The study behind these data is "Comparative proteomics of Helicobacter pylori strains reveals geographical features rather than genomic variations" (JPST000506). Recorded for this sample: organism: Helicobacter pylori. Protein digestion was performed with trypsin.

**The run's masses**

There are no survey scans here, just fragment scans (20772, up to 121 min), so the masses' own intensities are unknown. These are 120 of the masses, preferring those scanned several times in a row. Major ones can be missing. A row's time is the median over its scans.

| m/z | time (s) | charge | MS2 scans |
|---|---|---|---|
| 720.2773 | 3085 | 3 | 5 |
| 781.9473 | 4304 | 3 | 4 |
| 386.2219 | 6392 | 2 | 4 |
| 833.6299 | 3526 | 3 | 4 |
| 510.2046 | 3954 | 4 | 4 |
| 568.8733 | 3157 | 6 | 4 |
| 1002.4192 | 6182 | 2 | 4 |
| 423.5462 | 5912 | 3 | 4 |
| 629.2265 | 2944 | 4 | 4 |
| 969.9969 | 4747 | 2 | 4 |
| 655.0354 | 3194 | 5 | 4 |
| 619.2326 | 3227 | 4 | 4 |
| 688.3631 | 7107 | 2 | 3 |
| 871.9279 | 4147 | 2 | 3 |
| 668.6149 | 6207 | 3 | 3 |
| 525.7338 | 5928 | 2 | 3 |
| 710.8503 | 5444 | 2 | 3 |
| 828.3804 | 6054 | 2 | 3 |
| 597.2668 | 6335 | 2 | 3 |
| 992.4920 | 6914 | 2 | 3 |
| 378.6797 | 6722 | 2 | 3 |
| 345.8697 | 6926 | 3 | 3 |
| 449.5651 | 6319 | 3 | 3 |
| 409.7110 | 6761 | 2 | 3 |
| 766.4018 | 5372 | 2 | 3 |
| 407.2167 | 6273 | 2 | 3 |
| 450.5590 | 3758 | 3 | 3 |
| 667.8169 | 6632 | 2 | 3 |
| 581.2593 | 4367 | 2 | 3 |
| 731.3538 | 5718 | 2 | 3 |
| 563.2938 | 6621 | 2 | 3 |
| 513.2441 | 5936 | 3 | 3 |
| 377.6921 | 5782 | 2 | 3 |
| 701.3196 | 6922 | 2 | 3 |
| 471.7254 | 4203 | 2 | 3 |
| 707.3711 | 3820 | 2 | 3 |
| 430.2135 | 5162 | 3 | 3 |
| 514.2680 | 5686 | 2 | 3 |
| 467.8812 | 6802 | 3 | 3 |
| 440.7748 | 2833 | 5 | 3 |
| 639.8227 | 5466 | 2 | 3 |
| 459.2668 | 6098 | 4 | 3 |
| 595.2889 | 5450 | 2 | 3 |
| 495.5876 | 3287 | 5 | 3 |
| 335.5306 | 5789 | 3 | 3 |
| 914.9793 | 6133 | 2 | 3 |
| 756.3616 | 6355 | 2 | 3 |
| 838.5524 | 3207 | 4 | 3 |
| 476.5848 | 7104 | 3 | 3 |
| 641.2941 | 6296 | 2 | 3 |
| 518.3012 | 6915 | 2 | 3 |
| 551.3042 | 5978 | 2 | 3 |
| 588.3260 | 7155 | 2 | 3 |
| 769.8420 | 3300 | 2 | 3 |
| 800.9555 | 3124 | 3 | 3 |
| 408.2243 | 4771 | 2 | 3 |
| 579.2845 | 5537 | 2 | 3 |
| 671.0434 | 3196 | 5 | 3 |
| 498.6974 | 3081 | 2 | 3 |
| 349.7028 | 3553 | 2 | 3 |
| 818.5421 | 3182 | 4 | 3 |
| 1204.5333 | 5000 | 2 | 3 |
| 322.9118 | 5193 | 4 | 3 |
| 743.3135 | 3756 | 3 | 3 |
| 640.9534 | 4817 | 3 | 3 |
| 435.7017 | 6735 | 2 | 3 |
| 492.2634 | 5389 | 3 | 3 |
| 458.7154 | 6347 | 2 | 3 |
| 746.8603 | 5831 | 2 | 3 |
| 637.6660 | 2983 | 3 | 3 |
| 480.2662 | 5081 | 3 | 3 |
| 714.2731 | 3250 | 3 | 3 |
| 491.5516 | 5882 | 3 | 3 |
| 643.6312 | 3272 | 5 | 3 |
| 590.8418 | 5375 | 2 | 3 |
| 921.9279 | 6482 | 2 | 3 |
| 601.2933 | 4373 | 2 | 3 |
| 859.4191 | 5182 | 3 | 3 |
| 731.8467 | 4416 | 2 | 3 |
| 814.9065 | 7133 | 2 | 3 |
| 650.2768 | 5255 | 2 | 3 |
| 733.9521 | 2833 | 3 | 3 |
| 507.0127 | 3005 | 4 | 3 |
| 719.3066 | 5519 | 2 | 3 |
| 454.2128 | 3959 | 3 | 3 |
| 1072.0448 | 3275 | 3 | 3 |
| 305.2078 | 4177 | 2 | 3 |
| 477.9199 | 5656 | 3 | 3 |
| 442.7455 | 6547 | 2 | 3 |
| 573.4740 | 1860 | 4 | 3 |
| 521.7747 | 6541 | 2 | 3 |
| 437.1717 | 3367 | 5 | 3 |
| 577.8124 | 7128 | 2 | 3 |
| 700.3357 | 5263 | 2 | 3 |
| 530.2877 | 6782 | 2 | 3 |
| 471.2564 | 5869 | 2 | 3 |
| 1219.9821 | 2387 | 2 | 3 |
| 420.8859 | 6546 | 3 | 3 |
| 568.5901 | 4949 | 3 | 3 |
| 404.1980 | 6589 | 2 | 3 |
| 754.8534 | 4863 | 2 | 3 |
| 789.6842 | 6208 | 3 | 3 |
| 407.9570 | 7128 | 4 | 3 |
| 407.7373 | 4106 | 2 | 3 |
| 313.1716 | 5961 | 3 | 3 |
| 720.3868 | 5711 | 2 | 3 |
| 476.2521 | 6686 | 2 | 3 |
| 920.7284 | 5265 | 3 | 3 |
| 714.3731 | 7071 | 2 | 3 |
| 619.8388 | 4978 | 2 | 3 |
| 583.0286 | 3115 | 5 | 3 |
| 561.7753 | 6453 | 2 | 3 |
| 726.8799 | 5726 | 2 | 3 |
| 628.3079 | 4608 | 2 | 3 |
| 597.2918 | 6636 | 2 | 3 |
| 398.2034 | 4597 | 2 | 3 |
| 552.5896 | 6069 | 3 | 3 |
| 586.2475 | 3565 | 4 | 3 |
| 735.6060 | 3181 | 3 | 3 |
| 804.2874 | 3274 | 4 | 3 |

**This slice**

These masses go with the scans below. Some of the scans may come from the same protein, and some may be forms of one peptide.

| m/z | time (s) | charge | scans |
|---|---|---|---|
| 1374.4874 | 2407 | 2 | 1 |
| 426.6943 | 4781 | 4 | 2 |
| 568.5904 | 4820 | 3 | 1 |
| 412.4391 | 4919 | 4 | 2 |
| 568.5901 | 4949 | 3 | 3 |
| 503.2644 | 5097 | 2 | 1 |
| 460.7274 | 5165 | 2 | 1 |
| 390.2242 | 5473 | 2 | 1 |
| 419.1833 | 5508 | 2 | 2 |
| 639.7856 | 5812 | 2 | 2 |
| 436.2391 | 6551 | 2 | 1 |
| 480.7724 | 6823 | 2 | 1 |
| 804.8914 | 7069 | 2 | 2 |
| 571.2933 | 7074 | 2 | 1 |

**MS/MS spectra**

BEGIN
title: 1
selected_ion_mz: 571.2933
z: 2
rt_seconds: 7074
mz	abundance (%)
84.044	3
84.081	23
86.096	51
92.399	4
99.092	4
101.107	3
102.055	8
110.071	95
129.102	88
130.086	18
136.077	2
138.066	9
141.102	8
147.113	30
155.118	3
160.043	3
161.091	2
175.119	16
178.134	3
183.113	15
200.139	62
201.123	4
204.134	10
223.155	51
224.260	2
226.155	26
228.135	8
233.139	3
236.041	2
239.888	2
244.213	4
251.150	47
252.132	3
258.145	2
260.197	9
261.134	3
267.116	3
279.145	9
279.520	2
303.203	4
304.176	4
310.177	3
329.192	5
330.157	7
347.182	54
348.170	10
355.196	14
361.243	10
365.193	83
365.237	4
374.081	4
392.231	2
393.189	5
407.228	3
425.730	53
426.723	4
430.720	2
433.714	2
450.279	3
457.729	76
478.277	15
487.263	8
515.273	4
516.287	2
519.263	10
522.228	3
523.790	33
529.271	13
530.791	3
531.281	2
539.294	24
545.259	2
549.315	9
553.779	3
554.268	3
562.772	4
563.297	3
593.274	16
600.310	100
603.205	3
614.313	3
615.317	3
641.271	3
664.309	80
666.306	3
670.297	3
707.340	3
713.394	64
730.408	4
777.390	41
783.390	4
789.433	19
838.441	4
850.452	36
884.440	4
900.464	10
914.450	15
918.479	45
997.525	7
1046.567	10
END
Peptide candidates:
- NIHIAAEAM[+15.9949]R, 99%
Source protein: Glutathione hydrolase proenzyme (ggt, A0AB74KMT0)
Fragment ions:
| m/z | ion |
|---|---|
| 84.04 | imm(E-H2O) |
| 86.10 | imm(L/I) |
| 102.06 | imm(E) |
| 110.07 | imm(H) |
| 175.12 | y1 |
| 200.14 | a2 |
| 228.14 | b2 |
| 329.19 | y3-CH4SO |
| 347.18 | b3-H2O |
| 348.17 | b3-NH3 |
| 365.19 | b3 |
| 393.19 | y3 |
| 425.73 | y8-CH4SO++ |
| 450.28 | a4 |
| 457.73 | y8++ |
| 478.28 | b4 |
| 522.23 | y4 |
| 529.27 | y5-CH4SO |
| 539.29 | p-CH4SO++ |
| 549.32 | b5 |
| 593.27 | y5 |
| 600.31 | y6-CH4SO |
| 664.31 | y6 |
| 713.39 | y7-CH4SO |
| 777.39 | y7 |
| 850.45 | y8-CH4SO |
| 914.45 | y8 |

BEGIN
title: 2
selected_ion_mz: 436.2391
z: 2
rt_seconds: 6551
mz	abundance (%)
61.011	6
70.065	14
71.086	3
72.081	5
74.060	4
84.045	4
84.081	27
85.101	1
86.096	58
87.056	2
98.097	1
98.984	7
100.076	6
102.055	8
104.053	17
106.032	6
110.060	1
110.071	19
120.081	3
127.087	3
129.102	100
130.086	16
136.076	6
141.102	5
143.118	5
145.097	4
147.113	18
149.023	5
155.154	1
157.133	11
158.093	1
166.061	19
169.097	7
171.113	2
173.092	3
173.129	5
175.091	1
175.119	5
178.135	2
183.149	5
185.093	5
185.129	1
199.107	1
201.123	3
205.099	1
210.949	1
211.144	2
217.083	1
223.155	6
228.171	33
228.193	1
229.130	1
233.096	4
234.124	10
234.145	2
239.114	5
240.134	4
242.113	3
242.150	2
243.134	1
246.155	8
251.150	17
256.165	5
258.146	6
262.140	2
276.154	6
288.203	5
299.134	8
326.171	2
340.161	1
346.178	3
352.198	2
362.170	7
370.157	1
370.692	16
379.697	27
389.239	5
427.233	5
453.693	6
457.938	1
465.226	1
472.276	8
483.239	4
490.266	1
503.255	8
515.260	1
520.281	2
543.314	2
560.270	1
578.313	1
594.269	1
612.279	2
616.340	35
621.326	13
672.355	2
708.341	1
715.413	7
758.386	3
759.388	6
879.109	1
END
Peptide candidates:
- IHTMLEK, 99%
Source protein: Arginine--tRNA ligase (argS, A0AAE7AN45)
Fragment ions:
| m/z | ion |
|---|---|
| 74.06 | imm(T) |
| 84.05 | imm(E-H2O) |
| 84.08 | imm(K-NH3) |
| 86.10 | imm(L/I) |
| 102.06 | imm(E) |
| 104.05 | imm(M) |
| 110.07 | imm(H) |
| 129.10 | y1-H2O |
| 130.09 | y1-NH3 |
| 147.11 | y1 |
| 223.16 | a2 |
| 251.15 | b2 |
| 258.15 | y2-H2O |
| 276.15 | y2 |
| 346.18 | internal TML |
| 352.20 | b3 |
| 370.16 | internal HTM |
| 370.69 | y6-H2O++ |
| 379.70 | y6++ |
| 389.24 | y3 |
| 427.23 | p-H2O++ |
| 465.23 | b4-H2O |
| 483.24 | b4 |
| 503.26 | y4-NH3 |
| 520.28 | y4 |
| 578.31 | b5-H2O |
| 621.33 | y5 |
| 758.39 | y6 |

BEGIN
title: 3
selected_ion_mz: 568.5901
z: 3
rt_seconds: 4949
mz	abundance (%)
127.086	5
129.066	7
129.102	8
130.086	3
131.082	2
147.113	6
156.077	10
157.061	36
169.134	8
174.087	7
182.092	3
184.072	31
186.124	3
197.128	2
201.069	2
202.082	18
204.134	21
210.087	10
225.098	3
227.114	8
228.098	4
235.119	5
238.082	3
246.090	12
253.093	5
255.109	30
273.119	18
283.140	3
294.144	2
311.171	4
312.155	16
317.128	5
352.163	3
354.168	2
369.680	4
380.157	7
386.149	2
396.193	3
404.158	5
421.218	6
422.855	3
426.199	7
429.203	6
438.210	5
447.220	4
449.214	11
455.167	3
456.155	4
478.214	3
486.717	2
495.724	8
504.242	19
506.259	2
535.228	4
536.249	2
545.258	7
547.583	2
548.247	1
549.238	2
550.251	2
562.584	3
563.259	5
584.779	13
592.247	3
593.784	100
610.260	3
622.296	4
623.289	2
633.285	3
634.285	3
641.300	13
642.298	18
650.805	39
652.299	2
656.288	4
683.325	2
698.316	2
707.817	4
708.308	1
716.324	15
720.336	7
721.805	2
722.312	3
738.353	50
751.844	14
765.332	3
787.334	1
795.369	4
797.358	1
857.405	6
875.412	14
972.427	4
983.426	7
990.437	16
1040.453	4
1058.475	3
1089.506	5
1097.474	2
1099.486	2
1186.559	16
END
Peptide candidates:
- [+57.0215]-GSAMNPVDHPHGGGEGK, 75%
Source protein: Large ribosomal subunit protein uL2 (rplB, P56030), if the peptide is right
Fragment ions:
| m/z | ion |
|---|---|
| 129.10 | y1-H2O |
| 130.09 | y1-NH3 |
| 147.11 | y1 |
| 169.13 | internal PV-CO |
| 174.09 | a2 |
| 184.07 | b2-H2O |
| 186.12 | y2-H2O |
| 197.13 | internal PV |
| 202.08 | b2 |
| 204.13 | y2 |
| 225.10 | internal DH-CO |
| 235.12 | internal HP |
| 246.09 | internal MN |
| 253.09 | internal DH |
| 255.11 | b3-H2O |
| 273.12 | b3 |
| 311.17 | internal NPV |
| 312.16 | internal PVD |
| 317.13 | internal AMN |
| 352.16 | internal VDH |
| 369.68 | y8++ |
| 386.15 | b4-H2O |
| 404.16 | b4 |
| 426.20 | internal NPVD |
| 429.20 | internal HPHG |
| 438.21 | y9++ |
| 447.22 | y5 |
| 449.21 | internal PVDH |
| 486.72 | y10-H2O++ |
| 495.72 | y10++ |
| 504.24 | y6 |
| 535.23 | internal PHGGGE |
| 536.25 | y11-H2O++ |
| 545.26 | y11++ |
| 562.58 | p-H2O+++ |
| 584.78 | y12-H2O++ |
| 592.25 | b11-NH3++ |
| 593.78 | y12++ |
| 623.29 | y7-H2O |
| 641.30 | y7 |
| 642.30 | y13-NH3++ |
| 650.81 | y13++ |
| 683.33 | internal PVDHPH |
| 707.82 | y14-NH3++ |
| 716.32 | y14++ |
| 720.34 | y8-H2O |
| 738.35 | y8 |
| 751.84 | y15++ |
| 857.41 | y9-H2O |
| 875.41 | y9 |
| 972.43 | y10-H2O |
| 990.44 | y10 |
| 1089.51 | y11 |
| 1186.56 | y12 |

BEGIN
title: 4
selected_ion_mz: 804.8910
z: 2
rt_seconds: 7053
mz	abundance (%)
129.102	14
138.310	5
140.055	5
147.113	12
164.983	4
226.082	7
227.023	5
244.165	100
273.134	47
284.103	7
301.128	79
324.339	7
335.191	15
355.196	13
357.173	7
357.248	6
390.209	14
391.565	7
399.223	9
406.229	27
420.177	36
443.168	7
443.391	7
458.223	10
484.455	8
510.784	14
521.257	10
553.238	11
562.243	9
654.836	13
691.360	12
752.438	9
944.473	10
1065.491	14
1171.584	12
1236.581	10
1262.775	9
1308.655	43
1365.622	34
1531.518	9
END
Peptide candidates:
- HYHNIENNTLEPK, 99%
Source protein: LapA family protein (EC518_00585, A0A438Y0N8)
Fragment ions:
| m/z | ion |
|---|---|
| 129.10 | y1-H2O |
| 147.11 | y1 |
| 244.17 | y2 |
| 273.13 | a2 |
| 301.13 | b2 |
| 355.20 | y3-H2O |
| 420.18 | b3-H2O |
| 458.22 | internal NTLE |
| 553.24 | b9-H2O++ |
| 562.24 | b9++ |
| 654.84 | y11++ |
| 944.47 | y8 |
| 1171.58 | y10 |
| 1236.58 | b10 |
| 1308.66 | y11 |
| 1365.62 | b11 |

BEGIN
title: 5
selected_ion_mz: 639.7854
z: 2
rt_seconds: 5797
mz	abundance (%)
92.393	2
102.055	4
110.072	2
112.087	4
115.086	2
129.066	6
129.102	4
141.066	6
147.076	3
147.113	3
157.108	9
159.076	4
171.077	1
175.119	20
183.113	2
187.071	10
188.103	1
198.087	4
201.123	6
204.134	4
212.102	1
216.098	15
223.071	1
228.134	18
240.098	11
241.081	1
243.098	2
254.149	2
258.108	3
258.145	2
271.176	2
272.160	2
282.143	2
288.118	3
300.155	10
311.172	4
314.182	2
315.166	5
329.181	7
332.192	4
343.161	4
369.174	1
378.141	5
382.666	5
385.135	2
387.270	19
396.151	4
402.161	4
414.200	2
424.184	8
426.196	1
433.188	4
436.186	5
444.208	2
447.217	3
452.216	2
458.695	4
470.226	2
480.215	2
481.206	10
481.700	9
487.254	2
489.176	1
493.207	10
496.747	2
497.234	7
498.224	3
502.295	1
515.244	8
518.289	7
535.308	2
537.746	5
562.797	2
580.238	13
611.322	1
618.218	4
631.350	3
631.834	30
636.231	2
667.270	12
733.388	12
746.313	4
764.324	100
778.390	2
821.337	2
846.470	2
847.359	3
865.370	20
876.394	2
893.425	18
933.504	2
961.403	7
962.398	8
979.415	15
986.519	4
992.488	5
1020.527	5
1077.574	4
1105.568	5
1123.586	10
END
Peptide candidates:
- ADLNTPSSGC[+57.0215]EK, 99%
Source protein: LapA family protein (EC518_00585, A0A438Y0N8)
Fragment ions:
| m/z | ion |
|---|---|
| 102.06 | imm(E) |
| 129.10 | y1-H2O |
| 147.11 | y1 |
| 159.08 | a2 |
| 187.07 | b2 |
| 188.10 | internal NT-CO |
| 198.09 | internal NT-H2O |
| 216.10 | internal NT |
| 228.13 | internal LN |
| 258.15 | y2-H2O |
| 272.16 | a3 |
| 282.14 | b3-H2O |
| 300.16 | b3 |
| 311.17 | internal LNT-H2O |
| 329.18 | internal LNT |
| 343.16 | internal DLN |
| 382.67 | y7++ |
| 414.20 | b4 |
| 424.18 | y8-H2O++ |
| 433.19 | y8++ |
| 436.19 | y3 |
| 444.21 | internal DLNT |
| 481.21 | y9-H2O++ |
| 481.70 | y9-NH3++ |
| 487.25 | a5 |
| 489.18 | internal PSSGC[+57.0215] |
| 493.21 | y4 |
| 497.23 | b5-H2O |
| 498.22 | b5-NH3 |
| 515.24 | b5 |
| 537.75 | y10-H2O++ |
| 580.24 | y5 |
| 618.22 | internal PSSGC[+57.0215]E |
| 667.27 | y6 |
| 746.31 | y7-H2O |
| 764.32 | y7 |
| 847.36 | y8-H2O |
| 865.37 | y8 |
| 961.40 | y9-H2O |
| 979.42 | y9 |

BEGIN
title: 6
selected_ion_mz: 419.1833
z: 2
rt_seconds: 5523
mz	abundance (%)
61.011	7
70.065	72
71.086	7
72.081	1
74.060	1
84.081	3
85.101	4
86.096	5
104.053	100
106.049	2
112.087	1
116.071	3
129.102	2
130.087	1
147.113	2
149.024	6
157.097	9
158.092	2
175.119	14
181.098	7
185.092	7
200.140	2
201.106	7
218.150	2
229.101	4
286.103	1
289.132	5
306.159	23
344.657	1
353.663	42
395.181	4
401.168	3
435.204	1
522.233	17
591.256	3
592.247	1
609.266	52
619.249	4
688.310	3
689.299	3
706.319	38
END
Peptide candidates:
- MPSSEMR, 99%
Source protein: Large ribosomal subunit protein uL2 (rplB, P56030)
Fragment ions:
| m/z | ion |
|---|---|
| 70.07 | imm(P) |
| 104.05 | imm(M) |
| 112.09 | imm(R-NH3) |
| 157.10 | internal PS-CO |
| 158.09 | y1-NH3 |
| 175.12 | y1 |
| 185.09 | internal PS |
| 201.11 | a2 |
| 229.10 | b2 |
| 289.13 | y2-NH3 |
| 306.16 | y2 |
| 344.66 | y6-H2O++ |
| 353.66 | y6++ |
| 401.17 | internal PSSE |
| 435.20 | y3 |
| 522.23 | y4 |
| 591.26 | y5-H2O |
| 609.27 | y5 |
| 688.31 | y6-H2O |
| 689.30 | y6-NH3 |
| 706.32 | y6 |

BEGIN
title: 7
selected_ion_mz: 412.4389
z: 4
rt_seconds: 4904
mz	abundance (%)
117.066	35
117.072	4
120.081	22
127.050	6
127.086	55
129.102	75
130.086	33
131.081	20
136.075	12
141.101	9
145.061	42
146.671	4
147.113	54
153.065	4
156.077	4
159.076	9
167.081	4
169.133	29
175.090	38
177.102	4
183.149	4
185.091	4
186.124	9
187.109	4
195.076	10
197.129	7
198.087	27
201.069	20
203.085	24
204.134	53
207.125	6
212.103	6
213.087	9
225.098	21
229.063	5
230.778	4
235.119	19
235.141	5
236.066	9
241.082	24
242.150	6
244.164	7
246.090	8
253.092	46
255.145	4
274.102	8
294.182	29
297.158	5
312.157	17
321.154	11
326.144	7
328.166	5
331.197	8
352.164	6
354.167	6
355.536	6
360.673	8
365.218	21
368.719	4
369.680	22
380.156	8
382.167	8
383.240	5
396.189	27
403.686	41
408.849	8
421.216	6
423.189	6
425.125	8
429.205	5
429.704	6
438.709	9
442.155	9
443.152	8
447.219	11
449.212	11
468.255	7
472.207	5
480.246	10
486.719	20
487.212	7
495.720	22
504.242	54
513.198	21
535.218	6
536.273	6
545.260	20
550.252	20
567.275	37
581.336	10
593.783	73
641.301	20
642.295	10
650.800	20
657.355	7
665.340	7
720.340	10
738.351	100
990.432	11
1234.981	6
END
Peptide candidates:
- GSAMNPVDHPHGGGEGK, 99%
Source protein: Large ribosomal subunit protein uL2 (rplB, P56030)
Fragment ions:
| m/z | ion |
|---|---|
| 117.07 | a2 |
| 127.05 | b2-H2O |
| 129.10 | y1-H2O |
| 130.09 | y1-NH3 |
| 131.08 | internal SA-CO |
| 145.06 | b2 |
| 147.11 | y1 |
| 159.08 | internal SA |
| 169.13 | internal PV-CO |
| 175.09 | internal AM-CO |
| 186.12 | y2-H2O |
| 187.11 | y2-NH3 |
| 197.13 | internal PV |
| 198.09 | b3-H2O |
| 203.09 | internal AM |
| 204.13 | y2 |
| 207.13 | internal HP-CO |
| 212.10 | internal NP |
| 225.10 | internal DH-CO |
| 235.12 | internal HP |
| 246.09 | internal MN |
| 253.09 | internal DH |
| 312.16 | internal PVD |
| 321.15 | y7++ |
| 352.16 | internal VDH |
| 360.67 | y8-H2O++ |
| 369.68 | y8++ |
| 396.19 | y12+++ |
| 429.21 | y5-H2O |
| 447.22 | y5 |
| 449.21 | internal PVDH |
| 486.72 | y10-H2O++ |
| 487.21 | y6-NH3 |
| 495.72 | y10++ |
| 504.24 | y6 |
| 545.26 | y11++ |
| 593.78 | y12++ |
| 641.30 | y7 |
| 642.30 | y13-NH3++ |
| 650.80 | y13++ |
| 720.34 | y8-H2O |
| 738.35 | y8 |
| 990.43 | y10 |

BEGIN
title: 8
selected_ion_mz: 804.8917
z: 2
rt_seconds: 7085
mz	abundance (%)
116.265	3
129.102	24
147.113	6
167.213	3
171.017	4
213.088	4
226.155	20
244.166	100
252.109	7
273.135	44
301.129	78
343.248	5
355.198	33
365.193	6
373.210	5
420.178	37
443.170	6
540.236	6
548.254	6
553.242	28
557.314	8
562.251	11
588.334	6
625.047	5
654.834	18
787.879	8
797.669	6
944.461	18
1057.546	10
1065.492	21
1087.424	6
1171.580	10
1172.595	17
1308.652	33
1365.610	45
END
The same precursor as scan 4. Shared peaks include scan 4's b9++, b11, y1, y2, y8, y10, y11 and y11++.
Peptide candidates:
- HYHNIENNTLEPK, 99%
Source protein: LapA family protein (EC518_00585, A0A438Y0N8)
Fragment ions:
| m/z | ion |
|---|---|
| 129.10 | y1-H2O |
| 147.11 | y1 |
| 226.16 | y2-H2O |
| 244.17 | y2 |
| 252.11 | internal HN |
| 273.14 | a2 |
| 301.13 | b2 |
| 355.20 | y3-H2O |
| 365.19 | internal HNI |
| 373.21 | y3 |
| 420.18 | b3-H2O |
| 553.24 | b9-H2O++ |
| 562.25 | b9++ |
| 654.83 | y11++ |
| 944.46 | y8 |
| 1057.55 | y9 |
| 1171.58 | y10 |
| 1308.65 | y11 |
| 1365.61 | b11 |

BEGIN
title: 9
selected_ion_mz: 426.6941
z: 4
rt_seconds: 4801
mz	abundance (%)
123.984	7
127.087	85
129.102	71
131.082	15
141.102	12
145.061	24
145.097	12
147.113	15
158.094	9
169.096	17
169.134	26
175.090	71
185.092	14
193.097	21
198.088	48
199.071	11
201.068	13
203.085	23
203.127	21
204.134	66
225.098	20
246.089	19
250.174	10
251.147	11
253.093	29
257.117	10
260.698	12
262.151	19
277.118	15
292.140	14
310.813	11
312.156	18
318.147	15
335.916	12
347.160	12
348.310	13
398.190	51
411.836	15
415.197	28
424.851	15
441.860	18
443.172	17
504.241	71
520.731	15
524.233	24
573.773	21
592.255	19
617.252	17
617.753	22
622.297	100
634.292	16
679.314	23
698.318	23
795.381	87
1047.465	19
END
Against scan 7, this peptide measures about 57.02 Da heavier. The peaks in common include that scan's b2, y1, y2 and y6. Moved by the same mass, divided by the ion's charge: scan 7's y7 to 698.32, y8 to 795.38, y8++ to 398.19, y10 to 1047.47, y10++ to 524.23.
Peptide candidates:
- GSAMNPVDHPH[+57.0215]GGGEGK, 70%
Source protein: Large ribosomal subunit protein uL2 (rplB, P56030), if the peptide is right
Fragment ions:
| m/z | ion |
|---|---|
| 129.10 | y1-H2O |
| 145.06 | b2 |
| 147.11 | y1 |
| 175.09 | internal AM-CO |
| 198.09 | b3-H2O |
| 203.09 | internal AM |
| 204.13 | y2 |
| 225.10 | internal DH-CO |
| 246.09 | internal MN |
| 253.09 | internal DH |
| 292.14 | internal PH[+57.0215] |
| 312.16 | internal PVD |
| 398.19 | y8++ |
| 415.20 | y12+++ |
| 443.17 | b5-H2O |
| 504.24 | y6 |
| 524.23 | y10++ |
| 573.77 | y11++ |
| 592.26 | b11-NH3++ |
| 622.30 | y12++ |
| 679.31 | y13++ |
| 698.32 | y7 |
| 795.38 | y8 |
| 1047.47 | y10 |

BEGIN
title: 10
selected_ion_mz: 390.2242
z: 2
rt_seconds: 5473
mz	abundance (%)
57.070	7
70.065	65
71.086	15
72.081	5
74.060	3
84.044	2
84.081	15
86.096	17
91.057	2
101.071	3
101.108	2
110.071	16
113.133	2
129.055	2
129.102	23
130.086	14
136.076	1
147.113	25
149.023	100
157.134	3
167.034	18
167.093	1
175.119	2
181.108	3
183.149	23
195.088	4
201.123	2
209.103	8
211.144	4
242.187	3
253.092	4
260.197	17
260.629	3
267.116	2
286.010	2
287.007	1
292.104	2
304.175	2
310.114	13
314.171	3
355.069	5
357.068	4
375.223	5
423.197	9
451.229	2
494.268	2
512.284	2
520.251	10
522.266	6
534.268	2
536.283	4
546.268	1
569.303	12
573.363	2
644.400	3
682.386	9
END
Peptide candidates:
- PLGHDLK, 99%
Source protein: Glucose-6-phosphate 1-dehydrogenase (zwf, P56110)
Fragment ions:
| m/z | ion |
|---|---|
| 70.07 | imm(P) |
| 84.08 | imm(K-NH3) |
| 86.10 | imm(L/I) |
| 101.11 | imm(K) |
| 110.07 | imm(H) |
| 129.10 | y1-H2O |
| 130.09 | y1-NH3 |
| 147.11 | y1 |
| 167.09 | internal GH-CO |
| 183.15 | a2 |
| 195.09 | internal GH |
| 211.14 | b2 |
| 242.19 | y2-H2O |
| 253.09 | internal HD |
| 260.20 | y2 |
| 260.63 | b5++ |
| 310.11 | internal GHD |
| 375.22 | y3 |
| 423.20 | internal LGHD |
| 494.27 | y4-H2O |
| 512.28 | y4 |
| 520.25 | b5 |
| 569.30 | y5 |
| 682.39 | y6 |

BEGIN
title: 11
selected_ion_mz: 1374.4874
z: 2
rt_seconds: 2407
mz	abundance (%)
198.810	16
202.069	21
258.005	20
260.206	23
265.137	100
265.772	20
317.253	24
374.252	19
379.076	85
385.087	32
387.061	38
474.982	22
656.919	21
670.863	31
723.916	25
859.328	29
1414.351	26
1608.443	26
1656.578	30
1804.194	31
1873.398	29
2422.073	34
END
Peptide candidates: not identified

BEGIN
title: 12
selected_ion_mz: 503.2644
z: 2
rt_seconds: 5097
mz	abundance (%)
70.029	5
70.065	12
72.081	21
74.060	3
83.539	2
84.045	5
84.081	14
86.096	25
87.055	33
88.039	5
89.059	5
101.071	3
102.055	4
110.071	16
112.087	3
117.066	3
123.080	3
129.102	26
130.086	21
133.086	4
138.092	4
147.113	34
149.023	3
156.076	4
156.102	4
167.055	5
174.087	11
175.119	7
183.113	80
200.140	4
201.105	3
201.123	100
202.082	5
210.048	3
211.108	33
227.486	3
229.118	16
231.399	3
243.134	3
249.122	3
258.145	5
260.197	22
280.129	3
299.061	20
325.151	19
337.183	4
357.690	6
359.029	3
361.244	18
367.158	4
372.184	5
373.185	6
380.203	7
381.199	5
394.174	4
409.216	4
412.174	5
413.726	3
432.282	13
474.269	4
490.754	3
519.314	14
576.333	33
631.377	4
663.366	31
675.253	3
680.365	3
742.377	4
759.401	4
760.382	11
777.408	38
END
Peptide candidates:
- EVNSGSATLK, 99%
Source protein: Tryptophan synthase beta chain (trpB, P56142)
Fragment ions:
| m/z | ion |
|---|---|
| 72.08 | imm(V) |
| 74.06 | imm(T) |
| 84.05 | imm(E-H2O) |
| 84.08 | imm(K-NH3) |
| 86.10 | imm(L/I) |
| 87.06 | imm(N) |
| 102.06 | a1 |
| 129.10 | y1-H2O |
| 130.09 | y1-NH3 |
| 147.11 | y1 |
| 174.09 | internal NS-CO |
| 201.12 | a2 |
| 202.08 | internal NS |
| 211.11 | b2-H2O |
| 229.12 | b2 |
| 260.20 | y2 |
| 325.15 | b3-H2O |
| 361.24 | y3 |
| 380.20 | y8-H2O++ |
| 432.28 | y4 |
| 519.31 | y5 |
| 576.33 | y6 |
| 663.37 | y7 |
| 759.40 | y8-H2O |
| 760.38 | y8-NH3 |
| 777.41 | y8 |

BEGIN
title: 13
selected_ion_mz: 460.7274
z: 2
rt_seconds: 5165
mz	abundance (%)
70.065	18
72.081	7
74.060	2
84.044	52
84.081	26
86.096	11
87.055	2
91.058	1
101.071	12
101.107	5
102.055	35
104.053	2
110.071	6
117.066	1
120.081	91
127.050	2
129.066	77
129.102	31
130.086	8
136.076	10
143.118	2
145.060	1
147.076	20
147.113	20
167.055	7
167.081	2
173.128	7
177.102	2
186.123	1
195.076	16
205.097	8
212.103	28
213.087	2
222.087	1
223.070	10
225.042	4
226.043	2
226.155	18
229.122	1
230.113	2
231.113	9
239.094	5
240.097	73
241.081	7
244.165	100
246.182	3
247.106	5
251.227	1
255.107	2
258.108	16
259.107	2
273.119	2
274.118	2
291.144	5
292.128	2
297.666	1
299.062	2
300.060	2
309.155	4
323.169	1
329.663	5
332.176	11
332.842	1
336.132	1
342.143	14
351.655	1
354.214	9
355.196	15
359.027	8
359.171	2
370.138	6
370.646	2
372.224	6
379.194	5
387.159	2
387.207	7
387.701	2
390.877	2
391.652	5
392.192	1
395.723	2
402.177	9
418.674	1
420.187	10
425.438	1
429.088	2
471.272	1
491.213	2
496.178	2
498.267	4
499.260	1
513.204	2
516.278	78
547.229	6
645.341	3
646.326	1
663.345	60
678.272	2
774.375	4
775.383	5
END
Peptide candidates:
- EQFGSQPK, 95%
Source protein: a variant or close relative of Arginine--tRNA ligase (argS, A0AAE7AN45)
Fragment ions:
| m/z | ion |
|---|---|
| 70.07 | imm(P) |
| 84.04 | imm(E-H2O) |
| 84.08 | imm(K-NH3) |
| 101.07 | imm(Q) |
| 101.11 | imm(K) |
| 102.06 | a1 |
| 117.07 | internal GS-CO |
| 120.08 | imm(F) |
| 127.05 | internal GS-H2O |
| 129.10 | y1-H2O |
| 130.09 | y1-NH3 |
| 145.06 | internal GS |
| 147.11 | y1 |
| 177.10 | internal FG-CO |
| 205.10 | internal FG |
| 226.16 | y2-H2O |
| 230.11 | a2 |
| 240.10 | b2-H2O |
| 241.08 | b2-NH3 |
| 244.17 | y2 |
| 255.11 | internal GSQ-H2O |
| 258.11 | b2 |
| 273.12 | internal GSQ |
| 274.12 | internal FGS-H2O |
| 292.13 | internal FGS |
| 323.17 | y6-H2O++ |
| 332.18 | y6++ |
| 354.21 | y3-H2O |
| 355.20 | y3-NH3 |
| 372.22 | y3 |
| 420.19 | internal QFGS |
| 498.27 | y5-H2O |
| 516.28 | y5 |
| 645.34 | y6-H2O |
| 663.35 | y6 |
| 774.38 | y7-NH3 |

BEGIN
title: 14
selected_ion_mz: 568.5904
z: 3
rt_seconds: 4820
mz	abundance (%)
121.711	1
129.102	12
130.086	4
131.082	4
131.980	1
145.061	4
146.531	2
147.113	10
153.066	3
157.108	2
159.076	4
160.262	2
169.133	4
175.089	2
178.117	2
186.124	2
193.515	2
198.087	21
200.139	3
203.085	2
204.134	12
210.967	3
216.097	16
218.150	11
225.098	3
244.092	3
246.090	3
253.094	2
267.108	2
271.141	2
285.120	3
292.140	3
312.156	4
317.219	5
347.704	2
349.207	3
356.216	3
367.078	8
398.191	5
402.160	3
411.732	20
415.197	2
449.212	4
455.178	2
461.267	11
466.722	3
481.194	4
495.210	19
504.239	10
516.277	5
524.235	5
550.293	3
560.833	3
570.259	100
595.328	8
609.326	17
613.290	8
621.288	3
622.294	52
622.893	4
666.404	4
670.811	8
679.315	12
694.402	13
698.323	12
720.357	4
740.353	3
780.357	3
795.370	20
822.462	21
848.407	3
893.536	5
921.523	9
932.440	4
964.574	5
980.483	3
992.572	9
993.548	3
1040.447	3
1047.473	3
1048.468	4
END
Relative to scan 7, this peptide measures about 57.02 Da heavier. The peaks in common include scan 7's b2, y1, y2 and y6. Moved by the same mass, divided by the ion's charge: that scan's y7 to 698.32, y8 to 795.37, y8++ to 398.19, y10 to 1047.47, y10++ to 524.24.
Peptide candidates:
- GSAMNPVDHPH[+57.0215]GGGEGK, 65%
- GSAMNPVDHPHGGGE[+57.0215]GK, 5%
The peaks do not settle the modification site.
Source protein: Large ribosomal subunit protein uL2 (rplB, P56030), if the peptide is right
Fragment ions for the first candidate:
| m/z | ion |
|---|---|
| 129.10 | y1-H2O |
| 130.09 | y1-NH3 |
| 145.06 | b2 |
| 147.11 | y1 |
| 186.12 | y2-H2O |
| 198.09 | b3-H2O |
| 204.13 | y2 |
| 216.10 | b3 |
| 244.09 | internal GGE |
| 312.16 | internal PVD |
| 398.19 | y8++ |
| 449.21 | internal PVDH |
| 466.72 | y9++ |
| 495.21 | b10-NH3++ |
| 504.24 | y6 |
| 524.24 | y10++ |
| 613.29 | y12-H2O++ |
| 622.29 | y12++ |
| 670.81 | y13-NH3++ |
| 679.32 | y13++ |
| 698.32 | y7 |
| 780.36 | y15++ |
| 795.37 | y8 |
| 932.44 | y9 |
| 1047.47 | y10 |
| 1048.47 | y10 isotope |

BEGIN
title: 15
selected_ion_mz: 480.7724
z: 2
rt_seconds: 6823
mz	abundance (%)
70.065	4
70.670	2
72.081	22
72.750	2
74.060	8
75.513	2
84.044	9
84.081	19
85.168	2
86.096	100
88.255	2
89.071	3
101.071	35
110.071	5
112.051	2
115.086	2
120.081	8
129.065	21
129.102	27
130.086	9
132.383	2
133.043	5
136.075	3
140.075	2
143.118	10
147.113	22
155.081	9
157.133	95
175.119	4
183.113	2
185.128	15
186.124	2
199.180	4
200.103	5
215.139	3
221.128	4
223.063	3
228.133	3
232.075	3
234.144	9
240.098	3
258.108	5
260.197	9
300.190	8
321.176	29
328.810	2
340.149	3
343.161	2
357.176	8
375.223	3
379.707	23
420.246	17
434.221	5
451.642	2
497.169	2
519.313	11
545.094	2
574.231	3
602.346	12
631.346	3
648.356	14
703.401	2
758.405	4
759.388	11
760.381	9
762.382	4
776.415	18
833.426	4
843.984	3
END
Peptide candidates:
- AIQEVVSSK, 99%
Source protein: Restriction endonuclease (EC547_02460, A0AB37V0P2)
Fragment ions:
| m/z | ion |
|---|---|
| 72.08 | imm(V) |
| 84.04 | imm(E-H2O) |
| 84.08 | imm(K-NH3) |
| 86.10 | imm(L/I) |
| 101.07 | imm(Q) |
| 129.10 | y1-H2O |
| 130.09 | y1-NH3 |
| 147.11 | y1 |
| 157.13 | a2 |
| 185.13 | b2 |
| 234.14 | y2 |
| 240.10 | internal QE-H2O |
| 258.11 | internal QE |
| 321.18 | y3 |
| 357.18 | internal QEV |
| 379.71 | y7-H2O++ |
| 420.25 | y4 |
| 519.31 | y5 |
| 648.36 | y6 |
| 758.41 | y7-H2O |
| 759.39 | y7-NH3 |
| 776.42 | y7 |

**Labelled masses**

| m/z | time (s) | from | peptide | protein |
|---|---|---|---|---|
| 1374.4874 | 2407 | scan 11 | unlabelled | - |
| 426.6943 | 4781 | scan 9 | GSAMNPVDHPH[+57.0215]GGGEGK (uncertain) | rplB, if the peptide is right |
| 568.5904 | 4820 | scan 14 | GSAMNPVDHPH[+57.0215]GGGEGK (uncertain) | rplB, if the peptide is right |
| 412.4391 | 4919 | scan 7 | GSAMNPVDHPHGGGEGK | rplB |
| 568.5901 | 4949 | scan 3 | [+57.0215]-GSAMNPVDHPHGGGEGK (uncertain) | rplB, if the peptide is right |
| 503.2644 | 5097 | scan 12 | EVNSGSATLK | trpB |
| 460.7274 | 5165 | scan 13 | EQFGSQPK | a variant or close relative of argS |
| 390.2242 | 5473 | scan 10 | PLGHDLK | zwf |
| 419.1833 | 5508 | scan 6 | MPSSEMR | rplB |
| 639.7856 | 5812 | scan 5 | ADLNTPSSGC[+57.0215]EK | LapA family protein (A0A438Y0N8) |
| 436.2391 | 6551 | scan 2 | IHTMLEK | argS |
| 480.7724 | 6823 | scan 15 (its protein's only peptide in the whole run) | AIQEVVSSK | Restriction endonuclease (A0AB37V0P2) (rests on one peptide) |
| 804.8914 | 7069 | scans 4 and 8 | HYHNIENNTLEPK | LapA family protein (A0A438Y0N8) |
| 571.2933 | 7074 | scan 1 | NIHIAAEAM[+15.9949]R | ggt |

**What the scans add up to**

- Scans 2 and 13: 2 peptides of Arginine--tRNA ligase (argS, A0AAE7AN45) or of its close relatives.
- Scans 4, 5 and 8: 2 peptides of LapA family protein (EC518_00585, A0A438Y0N8). These scans cover residues 117-128 and 135-147 of its 337 residues.
- Scans 6 and 7: 2 peptides of Large ribosomal subunit protein uL2 (rplB, P56030). These scans cover residues 177-183 and 223-239 of its 276 residues. Scans 3, 9 and 14 may belong here too.